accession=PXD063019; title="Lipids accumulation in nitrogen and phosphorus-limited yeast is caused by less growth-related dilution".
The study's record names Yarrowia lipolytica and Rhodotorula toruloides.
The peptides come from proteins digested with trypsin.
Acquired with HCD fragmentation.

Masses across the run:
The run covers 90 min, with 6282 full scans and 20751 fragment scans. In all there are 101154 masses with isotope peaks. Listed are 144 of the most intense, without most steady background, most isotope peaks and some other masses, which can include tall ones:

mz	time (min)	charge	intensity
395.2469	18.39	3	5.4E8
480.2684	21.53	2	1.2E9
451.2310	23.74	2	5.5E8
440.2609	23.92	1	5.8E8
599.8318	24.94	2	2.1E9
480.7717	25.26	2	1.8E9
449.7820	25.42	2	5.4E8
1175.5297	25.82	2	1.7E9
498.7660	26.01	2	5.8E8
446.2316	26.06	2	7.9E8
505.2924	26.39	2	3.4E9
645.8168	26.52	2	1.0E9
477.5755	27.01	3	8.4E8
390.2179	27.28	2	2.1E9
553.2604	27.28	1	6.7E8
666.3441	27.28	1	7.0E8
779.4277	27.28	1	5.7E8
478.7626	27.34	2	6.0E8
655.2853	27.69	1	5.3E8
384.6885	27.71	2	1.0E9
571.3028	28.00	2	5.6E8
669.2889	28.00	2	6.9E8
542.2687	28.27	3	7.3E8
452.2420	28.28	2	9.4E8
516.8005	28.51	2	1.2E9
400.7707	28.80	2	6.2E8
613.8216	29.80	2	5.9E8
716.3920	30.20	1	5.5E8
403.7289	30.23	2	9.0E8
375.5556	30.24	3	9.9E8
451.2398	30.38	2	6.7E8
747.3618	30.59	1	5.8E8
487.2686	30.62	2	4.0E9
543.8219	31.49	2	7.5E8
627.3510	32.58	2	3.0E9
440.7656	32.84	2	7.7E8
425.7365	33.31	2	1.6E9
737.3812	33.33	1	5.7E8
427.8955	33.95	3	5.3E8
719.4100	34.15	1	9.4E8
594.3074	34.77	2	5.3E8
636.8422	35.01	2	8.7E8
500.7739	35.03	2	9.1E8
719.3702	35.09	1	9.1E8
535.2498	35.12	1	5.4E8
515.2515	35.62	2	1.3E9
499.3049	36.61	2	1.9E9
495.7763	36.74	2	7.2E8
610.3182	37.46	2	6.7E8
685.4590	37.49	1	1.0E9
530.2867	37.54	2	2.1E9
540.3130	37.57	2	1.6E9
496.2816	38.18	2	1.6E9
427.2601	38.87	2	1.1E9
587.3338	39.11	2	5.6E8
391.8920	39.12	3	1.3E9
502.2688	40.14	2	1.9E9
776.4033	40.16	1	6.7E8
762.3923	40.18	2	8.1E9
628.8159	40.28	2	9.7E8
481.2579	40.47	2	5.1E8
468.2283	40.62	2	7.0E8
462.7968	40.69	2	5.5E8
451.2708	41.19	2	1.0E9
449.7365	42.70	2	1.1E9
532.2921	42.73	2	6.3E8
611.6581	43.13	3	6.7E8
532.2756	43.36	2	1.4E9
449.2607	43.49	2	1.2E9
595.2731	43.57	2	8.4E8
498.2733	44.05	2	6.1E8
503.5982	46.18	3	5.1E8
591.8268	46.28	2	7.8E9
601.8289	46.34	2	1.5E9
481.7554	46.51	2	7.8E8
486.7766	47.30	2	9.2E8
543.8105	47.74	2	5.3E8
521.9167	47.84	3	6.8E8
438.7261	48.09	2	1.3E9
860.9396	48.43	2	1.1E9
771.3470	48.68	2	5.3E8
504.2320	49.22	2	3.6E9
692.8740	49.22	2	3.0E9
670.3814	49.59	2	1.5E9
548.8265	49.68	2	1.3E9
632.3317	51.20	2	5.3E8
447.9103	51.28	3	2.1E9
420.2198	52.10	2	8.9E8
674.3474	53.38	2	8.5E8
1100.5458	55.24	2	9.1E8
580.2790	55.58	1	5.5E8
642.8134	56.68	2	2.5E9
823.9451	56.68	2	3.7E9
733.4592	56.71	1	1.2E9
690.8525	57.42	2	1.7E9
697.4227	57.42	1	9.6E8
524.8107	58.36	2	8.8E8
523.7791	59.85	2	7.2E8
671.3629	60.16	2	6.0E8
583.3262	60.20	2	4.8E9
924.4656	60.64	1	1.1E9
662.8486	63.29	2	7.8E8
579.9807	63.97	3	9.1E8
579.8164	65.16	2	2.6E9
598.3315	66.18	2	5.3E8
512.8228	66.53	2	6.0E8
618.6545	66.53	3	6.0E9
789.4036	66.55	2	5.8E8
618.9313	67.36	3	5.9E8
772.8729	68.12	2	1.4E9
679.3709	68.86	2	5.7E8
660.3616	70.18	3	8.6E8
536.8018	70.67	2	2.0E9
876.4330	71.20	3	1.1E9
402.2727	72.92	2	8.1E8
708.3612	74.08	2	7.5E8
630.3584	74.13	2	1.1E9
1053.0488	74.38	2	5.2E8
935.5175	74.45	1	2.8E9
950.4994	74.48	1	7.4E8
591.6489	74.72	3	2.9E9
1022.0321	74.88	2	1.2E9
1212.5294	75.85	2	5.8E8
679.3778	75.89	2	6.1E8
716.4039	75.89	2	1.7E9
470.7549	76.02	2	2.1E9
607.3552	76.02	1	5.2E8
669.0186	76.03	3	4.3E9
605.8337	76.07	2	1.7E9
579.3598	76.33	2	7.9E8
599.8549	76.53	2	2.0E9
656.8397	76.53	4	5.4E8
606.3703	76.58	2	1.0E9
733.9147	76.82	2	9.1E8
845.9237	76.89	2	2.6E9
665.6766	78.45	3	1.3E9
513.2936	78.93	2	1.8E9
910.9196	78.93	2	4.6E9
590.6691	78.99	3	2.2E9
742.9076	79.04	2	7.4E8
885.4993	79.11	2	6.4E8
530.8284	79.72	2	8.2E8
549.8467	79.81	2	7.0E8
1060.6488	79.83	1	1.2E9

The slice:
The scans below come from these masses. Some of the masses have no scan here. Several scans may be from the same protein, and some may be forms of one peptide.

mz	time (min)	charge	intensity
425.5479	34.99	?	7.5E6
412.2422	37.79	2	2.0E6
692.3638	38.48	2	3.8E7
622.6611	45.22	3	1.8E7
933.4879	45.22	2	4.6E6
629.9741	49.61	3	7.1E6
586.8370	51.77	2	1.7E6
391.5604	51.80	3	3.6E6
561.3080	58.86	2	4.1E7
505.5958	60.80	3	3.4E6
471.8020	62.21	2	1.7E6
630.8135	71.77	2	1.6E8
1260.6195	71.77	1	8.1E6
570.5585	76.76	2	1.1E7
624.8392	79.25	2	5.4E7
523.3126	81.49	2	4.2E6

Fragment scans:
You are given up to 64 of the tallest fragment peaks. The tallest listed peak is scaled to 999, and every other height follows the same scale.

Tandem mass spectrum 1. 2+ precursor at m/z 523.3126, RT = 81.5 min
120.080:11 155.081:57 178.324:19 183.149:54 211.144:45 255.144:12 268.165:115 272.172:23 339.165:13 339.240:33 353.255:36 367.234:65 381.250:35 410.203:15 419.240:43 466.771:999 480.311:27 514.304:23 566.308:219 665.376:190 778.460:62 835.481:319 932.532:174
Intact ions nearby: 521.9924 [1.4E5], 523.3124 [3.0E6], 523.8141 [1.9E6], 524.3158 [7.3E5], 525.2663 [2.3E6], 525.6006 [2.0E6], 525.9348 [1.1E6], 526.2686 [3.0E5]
Call: IPGLVFFPR
Conf.: 99%
Explained peaks:
272.17	y2
419.24	y3
566.31	y4
665.38	y5
778.46	y6
835.48	y7
932.53	y8
466.77	y8 2+
211.14	b2
268.17	b3
381.25	b4
255.14	y2-NH3
183.15	a2
353.26	a4
514.30	parent-H2O 2+
155.08	int. PG
367.23	int. PGLV
120.08	immonium F

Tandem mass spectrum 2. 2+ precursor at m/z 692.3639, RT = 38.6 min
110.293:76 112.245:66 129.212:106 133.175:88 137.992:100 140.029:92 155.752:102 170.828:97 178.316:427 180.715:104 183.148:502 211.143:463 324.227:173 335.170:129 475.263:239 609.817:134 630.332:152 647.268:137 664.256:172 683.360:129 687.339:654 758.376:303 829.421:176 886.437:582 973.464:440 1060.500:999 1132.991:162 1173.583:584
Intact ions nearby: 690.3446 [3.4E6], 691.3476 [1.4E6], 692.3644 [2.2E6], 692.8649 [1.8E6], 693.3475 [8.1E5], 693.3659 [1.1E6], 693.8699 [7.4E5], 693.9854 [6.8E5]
Call: PLLSSGAAPDAQTR
Conf.: 99%
Explained peaks:
475.26	y4
687.34	y6
758.38	y7
829.42	y8
886.44	y9
973.46	y10
1060.50	y11
1173.58	y12
211.14	b2
324.23	b3
183.15	a2
683.36	parent-H2O 2+

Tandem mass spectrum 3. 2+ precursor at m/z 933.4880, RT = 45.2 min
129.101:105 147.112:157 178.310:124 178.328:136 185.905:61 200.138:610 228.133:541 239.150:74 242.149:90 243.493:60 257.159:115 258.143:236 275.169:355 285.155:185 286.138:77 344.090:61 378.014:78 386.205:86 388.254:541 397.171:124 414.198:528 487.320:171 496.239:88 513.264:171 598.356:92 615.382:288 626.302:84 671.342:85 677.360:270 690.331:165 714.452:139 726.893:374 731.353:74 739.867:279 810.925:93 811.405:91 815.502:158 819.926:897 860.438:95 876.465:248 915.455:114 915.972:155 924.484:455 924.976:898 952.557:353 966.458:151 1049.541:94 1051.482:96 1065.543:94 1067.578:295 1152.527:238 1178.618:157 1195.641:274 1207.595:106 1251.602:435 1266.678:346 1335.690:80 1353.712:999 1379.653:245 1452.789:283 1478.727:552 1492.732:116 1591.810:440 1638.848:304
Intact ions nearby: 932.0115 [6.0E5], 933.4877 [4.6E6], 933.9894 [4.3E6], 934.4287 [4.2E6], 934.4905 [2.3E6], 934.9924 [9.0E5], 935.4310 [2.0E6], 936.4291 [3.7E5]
Call: NLGEVSAQDHTVQVLQK
Conf.: 99%
Explained peaks:
147.11	y1
275.17	y2
388.25	y3
487.32	y4
615.38	y5
714.45	y6
815.50	y7
952.56	y8
1067.58	y9
1195.64	y10
1266.68	y11
1353.71	y12
677.36	y12 2+
1452.79	y13
726.89	y13 2+
1638.85	y15
819.93	y15 2+
876.47	y16 2+
228.13	b2
285.16	b3
414.20	b4
513.26	b5
671.34	b7
1051.48	b10
1152.53	b11
1251.60	b12
626.30	b12 2+
1379.65	b13
690.33	b13 2+
1478.73	b14
739.87	b14 2+
1591.81	b15
860.44	b16 2+
129.10	y1-H2O
258.14	y2-NH3
598.36	y5-NH3
1178.62	y10-NH3
1335.69	y12-H2O
810.93	y15-H2O 2+
811.41	y15-NH3 2+
397.17	b4-NH3
496.24	b5-NH3
731.35	b14-NH3 2+
200.14	a2
257.16	a3
386.21	a4
924.48	parent-H2O 2+
924.98	parent-NH3 2+
242.15	int. LQ
286.14	int. GEV

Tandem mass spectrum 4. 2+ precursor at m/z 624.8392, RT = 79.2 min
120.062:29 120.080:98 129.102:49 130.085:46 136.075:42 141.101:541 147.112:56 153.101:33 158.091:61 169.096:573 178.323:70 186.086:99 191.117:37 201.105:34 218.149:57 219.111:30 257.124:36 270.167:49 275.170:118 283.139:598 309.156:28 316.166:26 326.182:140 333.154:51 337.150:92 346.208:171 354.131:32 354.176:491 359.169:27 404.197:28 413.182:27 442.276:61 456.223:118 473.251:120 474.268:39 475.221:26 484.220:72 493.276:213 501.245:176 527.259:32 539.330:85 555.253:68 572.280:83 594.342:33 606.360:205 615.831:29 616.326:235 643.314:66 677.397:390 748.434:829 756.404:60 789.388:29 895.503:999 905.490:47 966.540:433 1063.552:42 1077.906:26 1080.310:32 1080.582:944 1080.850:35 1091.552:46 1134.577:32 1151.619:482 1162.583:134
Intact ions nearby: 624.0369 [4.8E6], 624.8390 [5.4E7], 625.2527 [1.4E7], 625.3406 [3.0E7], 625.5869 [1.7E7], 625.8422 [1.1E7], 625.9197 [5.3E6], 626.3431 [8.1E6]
Call: PANAFAALFAGAK
Conf.: 99%
Explained peaks:
147.11	y1
218.15	y2
275.17	y3
346.21	y4
493.28	y5
606.36	y6
677.40	y7
748.43	y8
895.50	y9
966.54	y10
1080.58	y11
1151.62	y12
169.10	b2
283.14	b3
354.18	b4
501.25	b5
572.28	b6
643.31	b7
756.40	b8
129.10	y1-H2O
130.09	y1-NH3
1063.55	y11-NH3
337.15	b4-NH3
484.22	b5-NH3
555.25	b6-NH3
141.10	a2
326.18	a4
473.25	a5
615.83	parent-H2O 2+
616.33	parent-NH3 2+
158.09	int. AN-CO
186.09	int. AN
191.12	int. AF-CO
219.11	int. AF
257.12	int. ANA
333.15	int. NAF
120.08	immonium F

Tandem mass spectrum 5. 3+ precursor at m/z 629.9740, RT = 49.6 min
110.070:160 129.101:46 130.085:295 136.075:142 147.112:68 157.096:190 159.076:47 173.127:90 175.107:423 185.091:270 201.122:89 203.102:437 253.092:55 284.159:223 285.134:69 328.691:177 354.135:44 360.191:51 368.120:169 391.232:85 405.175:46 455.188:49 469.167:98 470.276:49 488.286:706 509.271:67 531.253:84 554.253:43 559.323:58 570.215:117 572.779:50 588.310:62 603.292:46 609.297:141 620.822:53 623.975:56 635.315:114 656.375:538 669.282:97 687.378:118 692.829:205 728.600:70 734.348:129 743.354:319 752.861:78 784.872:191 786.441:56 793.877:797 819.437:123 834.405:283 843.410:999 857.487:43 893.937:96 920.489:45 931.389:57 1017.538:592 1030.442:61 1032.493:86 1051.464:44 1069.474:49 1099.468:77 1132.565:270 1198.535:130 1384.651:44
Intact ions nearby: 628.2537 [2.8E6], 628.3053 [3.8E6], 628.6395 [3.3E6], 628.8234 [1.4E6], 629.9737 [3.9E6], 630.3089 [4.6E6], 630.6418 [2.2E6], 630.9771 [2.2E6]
Call: TTVTTN(+0.98)HDPTYPAPPFK
Conf.: 99%
Explained peaks:
147.11	y1
391.23	y3
488.29	y4
559.32	y5
656.38	y6
328.69	y6 2+
819.44	y7
920.49	y8
1017.54	y9
509.27	y9 2+
1132.57	y10
635.32	y11 2+
1384.65	y12
692.83	y12 2+
743.35	y13 2+
793.88	y14 2+
843.41	y15 2+
893.94	y16 2+
203.10	b2
1069.47	b10
129.10	y1-H2O
130.09	y1-NH3
470.28	y4-H2O
734.35	y13-H2O 2+
784.87	y14-H2O 2+
834.41	y15-H2O 2+
185.09	b2-H2O
284.16	b3-H2O
1051.46	b10-H2O
175.11	a2
623.98	parent-H2O 3+
173.13	int. TV-CO
201.12	int. TV
253.09	int. N(+0.98)H
368.12	int. N(+0.98)HD
455.19	int. TTN(+0.98)H
469.17	int. TN(+0.98)HD
110.07	immonium H
136.08	immonium Y

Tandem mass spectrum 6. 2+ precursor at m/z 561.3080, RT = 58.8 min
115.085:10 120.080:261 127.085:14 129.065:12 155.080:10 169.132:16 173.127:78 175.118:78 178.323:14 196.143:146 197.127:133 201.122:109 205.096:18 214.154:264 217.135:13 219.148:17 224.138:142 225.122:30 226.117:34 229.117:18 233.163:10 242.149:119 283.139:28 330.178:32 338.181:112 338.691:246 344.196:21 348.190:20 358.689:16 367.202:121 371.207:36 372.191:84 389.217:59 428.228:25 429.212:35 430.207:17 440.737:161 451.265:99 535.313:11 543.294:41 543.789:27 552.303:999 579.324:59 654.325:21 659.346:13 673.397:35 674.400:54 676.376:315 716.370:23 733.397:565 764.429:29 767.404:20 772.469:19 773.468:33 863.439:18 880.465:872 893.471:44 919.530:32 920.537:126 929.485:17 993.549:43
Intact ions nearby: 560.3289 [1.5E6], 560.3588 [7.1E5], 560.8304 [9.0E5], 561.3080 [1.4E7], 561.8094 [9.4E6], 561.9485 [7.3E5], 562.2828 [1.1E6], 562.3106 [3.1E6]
Call: QLFGPQLYR
Conf.: 99%
Explained peaks:
175.12	y1
338.18	y2
451.27	y3
579.32	y4
676.38	y5
338.69	y5 2+
733.40	y6
367.20	y6 2+
880.47	y7
440.74	y7 2+
993.55	y8
242.15	b2
389.22	b3
543.29	b5
659.35	y5-NH3
330.18	y5-NH3 2+
716.37	y6-NH3
358.69	y6-NH3 2+
863.44	y7-NH3
224.14	b2-H2O
225.12	b2-NH3
371.21	b3-H2O
372.19	b3-NH3
428.23	b4-H2O
429.21	b4-NH3
654.33	b6-NH3
767.40	b7-NH3
929.49	b8-H2O
214.15	a2
552.30	parent-H2O 2+
127.09	int. GP-CO
155.08	int. GP
205.10	int. FG
226.12	int. PQ
283.14	int. GPQ
430.21	int. FGPQ
120.08	immonium F

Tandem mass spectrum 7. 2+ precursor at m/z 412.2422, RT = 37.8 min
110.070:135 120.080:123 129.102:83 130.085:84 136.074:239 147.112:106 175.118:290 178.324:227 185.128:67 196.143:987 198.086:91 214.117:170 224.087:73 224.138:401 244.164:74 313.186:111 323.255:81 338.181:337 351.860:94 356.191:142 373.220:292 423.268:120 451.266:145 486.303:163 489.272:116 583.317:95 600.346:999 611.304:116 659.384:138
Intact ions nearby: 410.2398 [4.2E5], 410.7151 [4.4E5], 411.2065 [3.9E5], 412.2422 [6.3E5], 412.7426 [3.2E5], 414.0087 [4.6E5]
Call: not identified

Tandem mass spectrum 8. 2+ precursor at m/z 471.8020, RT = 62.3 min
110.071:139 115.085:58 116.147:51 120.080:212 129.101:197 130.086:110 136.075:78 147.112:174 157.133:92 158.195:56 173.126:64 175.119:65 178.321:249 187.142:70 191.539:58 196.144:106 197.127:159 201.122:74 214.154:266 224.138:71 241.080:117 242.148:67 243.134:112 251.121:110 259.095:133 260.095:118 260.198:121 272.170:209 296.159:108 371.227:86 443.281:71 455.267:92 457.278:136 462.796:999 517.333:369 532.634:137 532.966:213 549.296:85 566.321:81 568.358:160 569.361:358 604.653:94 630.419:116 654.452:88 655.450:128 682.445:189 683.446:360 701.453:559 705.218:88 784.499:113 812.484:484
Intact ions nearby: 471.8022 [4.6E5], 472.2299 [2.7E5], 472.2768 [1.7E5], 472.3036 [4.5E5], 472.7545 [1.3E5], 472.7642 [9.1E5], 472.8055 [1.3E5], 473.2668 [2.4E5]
Call: QIALSAVLK
Conf.: 98%
Explained peaks:
147.11	y1
260.20	y2
517.33	y5
630.42	y6
701.45	y7
242.15	b2
129.10	y1-H2O
130.09	y1-NH3
683.45	y7-H2O
224.14	b2-H2O
296.16	b3-NH3
566.32	b6-H2O
214.15	a2
462.80	parent-H2O 2+
173.13	int. LS-CO
201.12	int. LS
371.23	int. LSAV

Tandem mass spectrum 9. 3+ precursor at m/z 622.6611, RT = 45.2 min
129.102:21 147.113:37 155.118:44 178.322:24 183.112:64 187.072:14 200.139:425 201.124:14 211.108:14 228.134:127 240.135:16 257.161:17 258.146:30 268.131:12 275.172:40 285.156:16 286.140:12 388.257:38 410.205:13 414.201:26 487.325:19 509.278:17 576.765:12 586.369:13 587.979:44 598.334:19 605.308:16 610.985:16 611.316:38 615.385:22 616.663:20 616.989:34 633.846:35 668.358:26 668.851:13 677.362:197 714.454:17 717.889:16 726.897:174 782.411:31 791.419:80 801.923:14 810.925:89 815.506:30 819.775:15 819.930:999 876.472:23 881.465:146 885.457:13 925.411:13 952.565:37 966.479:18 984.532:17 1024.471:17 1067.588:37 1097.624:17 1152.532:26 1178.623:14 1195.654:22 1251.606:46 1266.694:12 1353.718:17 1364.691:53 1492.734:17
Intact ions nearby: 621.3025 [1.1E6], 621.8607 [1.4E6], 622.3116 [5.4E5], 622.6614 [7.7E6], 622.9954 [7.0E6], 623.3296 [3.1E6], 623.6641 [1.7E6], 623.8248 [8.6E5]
Same neutral mass as scan 3, at another charge and at about the same time. The peaks in common include that scan's y9, y10, y11, y12, y12 2+, y13 2+, y15 2+ and y16 2+.
Call: NLGEVSAQDHTVQVLQK
Conf.: 99%
Explained peaks:
147.11	y1
275.17	y2
388.26	y3
487.33	y4
615.39	y5
714.45	y6
815.51	y7
952.57	y8
1067.59	y9
1195.65	y10
598.33	y10 2+
1266.69	y11
633.85	y11 2+
1353.72	y12
677.36	y12 2+
726.90	y13 2+
791.42	y14 2+
819.93	y15 2+
876.47	y16 2+
228.13	b2
285.16	b3
414.20	b4
1152.53	b11
576.77	b11 2+
1251.61	b12
129.10	y1-H2O
258.15	y2-NH3
1178.62	y10-NH3
668.36	y12-H2O 2+
668.85	y12-NH3 2+
717.89	y13-H2O 2+
782.41	y14-H2O 2+
810.93	y15-H2O 2+
211.11	b2-NH3
268.13	b3-NH3
200.14	a2
257.16	a3
616.66	parent-H2O 3+
616.99	parent-NH3 3+
183.11	int. TV-H2O
187.07	int. GE
201.12	int. TV
286.14	int. GEV

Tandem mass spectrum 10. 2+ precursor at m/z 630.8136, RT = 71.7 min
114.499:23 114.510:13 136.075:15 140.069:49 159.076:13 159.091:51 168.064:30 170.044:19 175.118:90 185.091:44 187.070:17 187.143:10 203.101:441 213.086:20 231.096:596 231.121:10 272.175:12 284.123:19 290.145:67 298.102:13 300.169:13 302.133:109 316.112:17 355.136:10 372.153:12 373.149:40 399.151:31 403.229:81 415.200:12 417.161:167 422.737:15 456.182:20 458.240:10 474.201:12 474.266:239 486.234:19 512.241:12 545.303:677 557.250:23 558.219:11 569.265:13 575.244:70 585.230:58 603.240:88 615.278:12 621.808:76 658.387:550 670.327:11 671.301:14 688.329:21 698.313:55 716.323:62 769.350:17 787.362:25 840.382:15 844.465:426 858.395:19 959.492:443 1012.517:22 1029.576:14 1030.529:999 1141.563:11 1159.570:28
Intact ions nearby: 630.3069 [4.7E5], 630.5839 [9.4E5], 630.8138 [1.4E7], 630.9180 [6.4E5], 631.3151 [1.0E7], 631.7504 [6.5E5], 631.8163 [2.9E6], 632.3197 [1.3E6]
Call: TEADWLAAIDR
Conf.: 99%
Explained peaks:
175.12	y1
290.15	y2
403.23	y3
474.27	y4
545.30	y5
658.39	y6
844.47	y7
422.74	y7 2+
959.49	y8
1030.53	y9
1159.57	y10
231.10	b2
302.13	b3
417.16	b4
603.24	b5
716.32	b6
787.36	b7
858.40	b8
1012.52	y9-H2O
1141.56	y10-H2O
213.09	b2-H2O
284.12	b3-H2O
399.15	b4-H2O
585.23	b5-H2O
698.31	b6-H2O
769.35	b7-H2O
840.38	b8-H2O
203.10	a2
575.24	a5
688.33	a6
621.81	parent-H2O 2+
159.08	int. AD-CO
187.07	int. AD
272.18	int. WL-CO
298.10	int. EAD-H2O
300.17	int. WL
316.11	int. EAD
373.15	int. ADW
415.20	int. DWL
486.23	int. ADWL
159.09	immonium W

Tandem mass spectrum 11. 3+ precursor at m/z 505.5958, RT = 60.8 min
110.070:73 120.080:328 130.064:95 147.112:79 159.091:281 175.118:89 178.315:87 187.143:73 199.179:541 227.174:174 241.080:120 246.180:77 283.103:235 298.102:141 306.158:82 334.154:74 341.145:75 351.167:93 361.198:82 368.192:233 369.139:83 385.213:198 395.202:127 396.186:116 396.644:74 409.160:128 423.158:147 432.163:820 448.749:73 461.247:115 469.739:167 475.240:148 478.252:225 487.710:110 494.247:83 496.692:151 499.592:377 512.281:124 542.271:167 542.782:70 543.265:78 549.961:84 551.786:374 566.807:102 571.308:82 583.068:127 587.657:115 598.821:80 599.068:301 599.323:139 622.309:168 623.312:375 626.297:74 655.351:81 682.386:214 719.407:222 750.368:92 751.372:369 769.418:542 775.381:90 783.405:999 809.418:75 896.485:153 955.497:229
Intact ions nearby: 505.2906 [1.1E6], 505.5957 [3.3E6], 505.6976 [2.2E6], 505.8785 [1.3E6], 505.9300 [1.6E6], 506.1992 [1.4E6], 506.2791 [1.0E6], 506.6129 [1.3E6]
Call: QGNIFWSGLHEVK
Conf.: 99%
Explained peaks:
147.11	y1
246.18	y2
512.28	y4
682.39	y6
769.42	y7
385.21	y7 2+
955.50	y8
478.25	y8 2+
551.79	y9 2+
469.74	y8-NH3 2+
542.78	y9-H2O 2+
599.32	y10-H2O 2+
283.10	b3-NH3
395.20	b4-H2O
396.19	b4-NH3
542.27	b5-H2O
626.30	b11-H2O 2+
499.59	parent-H2O 3+
110.07	immonium H
120.08	immonium F
159.09	immonium W

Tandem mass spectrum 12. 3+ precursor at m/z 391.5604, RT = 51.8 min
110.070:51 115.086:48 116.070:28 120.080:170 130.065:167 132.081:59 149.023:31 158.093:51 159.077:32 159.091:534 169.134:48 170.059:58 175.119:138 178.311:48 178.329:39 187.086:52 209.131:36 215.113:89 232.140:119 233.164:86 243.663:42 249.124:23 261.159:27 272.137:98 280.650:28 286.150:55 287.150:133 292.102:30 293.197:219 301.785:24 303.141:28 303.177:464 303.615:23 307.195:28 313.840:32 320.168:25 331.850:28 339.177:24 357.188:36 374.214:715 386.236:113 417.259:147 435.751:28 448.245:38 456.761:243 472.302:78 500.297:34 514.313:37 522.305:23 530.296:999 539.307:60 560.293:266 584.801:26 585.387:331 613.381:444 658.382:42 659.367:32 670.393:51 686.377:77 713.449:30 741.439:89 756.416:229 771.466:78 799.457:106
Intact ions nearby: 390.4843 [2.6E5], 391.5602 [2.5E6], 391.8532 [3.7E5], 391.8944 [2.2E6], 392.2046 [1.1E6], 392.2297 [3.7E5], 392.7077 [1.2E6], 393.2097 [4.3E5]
Call: LFRPVWAAGR
Conf.: 99%
Explained peaks:
175.12	y1
232.14	y2
303.18	y3
374.21	y4
560.29	y5
280.65	y5 2+
659.37	y6
756.42	y7
456.76	y8 2+
530.30	y9 2+
261.16	b2
417.26	b3
209.13	b3 2+
514.31	b4
613.38	b5
307.20	b5 2+
799.46	b6
435.75	b7 2+
158.09	y1-NH3
215.11	y2-NH3
286.15	y3-NH3
357.19	y4-NH3
272.14	y5-NH3 2+
448.25	y8-NH3 2+
233.16	a2
585.39	a5
771.47	a6
500.30	int. FRPV
539.31	int. RPVW
120.08	immonium F
159.09	immonium W

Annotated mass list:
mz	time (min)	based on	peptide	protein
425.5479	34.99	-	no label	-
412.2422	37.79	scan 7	no label	-
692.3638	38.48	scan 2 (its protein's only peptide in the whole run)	PLLSSGAAPDAQTR	BY PROTMAP: gi|472584899|gb|EMS22474.1| transcription regulator [Rhodosporidium toruloides NP11] gi|647400966|emb|CDR46857.1| RHTO0S13e02608g1_1 [Rhodosporidium toruloides] (A0A0K3CQM7) (rests on one peptide)
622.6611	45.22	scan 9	NLGEVSAQDHTVQVLQK	Replication factor C subunit 2 (A0A061B0S6)
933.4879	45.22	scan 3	NLGEVSAQDHTVQVLQK	Replication factor C subunit 2 (A0A061B0S6)
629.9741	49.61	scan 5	TTVTTN(+0.98)HDPTYPAPPFK	Replication factor C subunit 2 (A0A061B0S6)
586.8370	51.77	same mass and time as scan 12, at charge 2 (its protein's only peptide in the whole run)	LFRPVWAAGR	tRNA-dihydrouridine(16/17) synthase [NAD(P)(+)] (A0A0K3CI51) (rests on one peptide)
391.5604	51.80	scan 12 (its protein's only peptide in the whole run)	LFRPVWAAGR	tRNA-dihydrouridine(16/17) synthase [NAD(P)(+)] (A0A0K3CI51) (rests on one peptide)
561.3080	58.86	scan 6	QLFGPQLYR	Replication factor C subunit 2 (A0A061B0S6)
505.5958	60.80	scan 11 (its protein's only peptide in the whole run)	QGNIFWSGLHEVK	BY PROTMAP: gi|472587622|gb|EMS25118.1| kinesin family member 4/7/21/27 [Rhodosporidium toruloides NP11] gi|647398671|emb|CDR42794.1| RHTO0S07e04192g1_1 [Rhodosporidium toruloides] (A0A0K3CKY8) (rests on one peptide)
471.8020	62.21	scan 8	QIALSAVLK	3'(2'),5'-bisphosphate nucleotidase (A0A0K3CNG3)
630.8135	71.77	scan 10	TEADWLAAIDR	3'(2'),5'-bisphosphate nucleotidase (A0A0K3CNG3)
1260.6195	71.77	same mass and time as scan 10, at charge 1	TEADWLAAIDR	3'(2'),5'-bisphosphate nucleotidase (A0A0K3CNG3)
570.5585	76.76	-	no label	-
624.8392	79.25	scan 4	PANAFAALFAGAK	Replication factor C subunit 2 (A0A061B0S6)
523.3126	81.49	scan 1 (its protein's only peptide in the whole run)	IPGLVFFPR	Fe2OG dioxygenase domain-containing protein (A0A0K3C7M7) (rests on one peptide)

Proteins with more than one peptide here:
- Scans 3, 4, 5, 6 and 9: 4 peptides of Replication factor C subunit 2 (RHTO0S_07e07888g, A0A061B0S6). These scans cover residues 5-17, 83-99, 129-137 and 164-180 of its 418 residues.
- Scans 8 and 10: 2 peptides of 3'(2'),5'-bisphosphate nucleotidase (FGENESH: predicted gene_13.209, A0A0K3CNG3). These scans cover residues 11-19 and 121-131 of its 354 residues.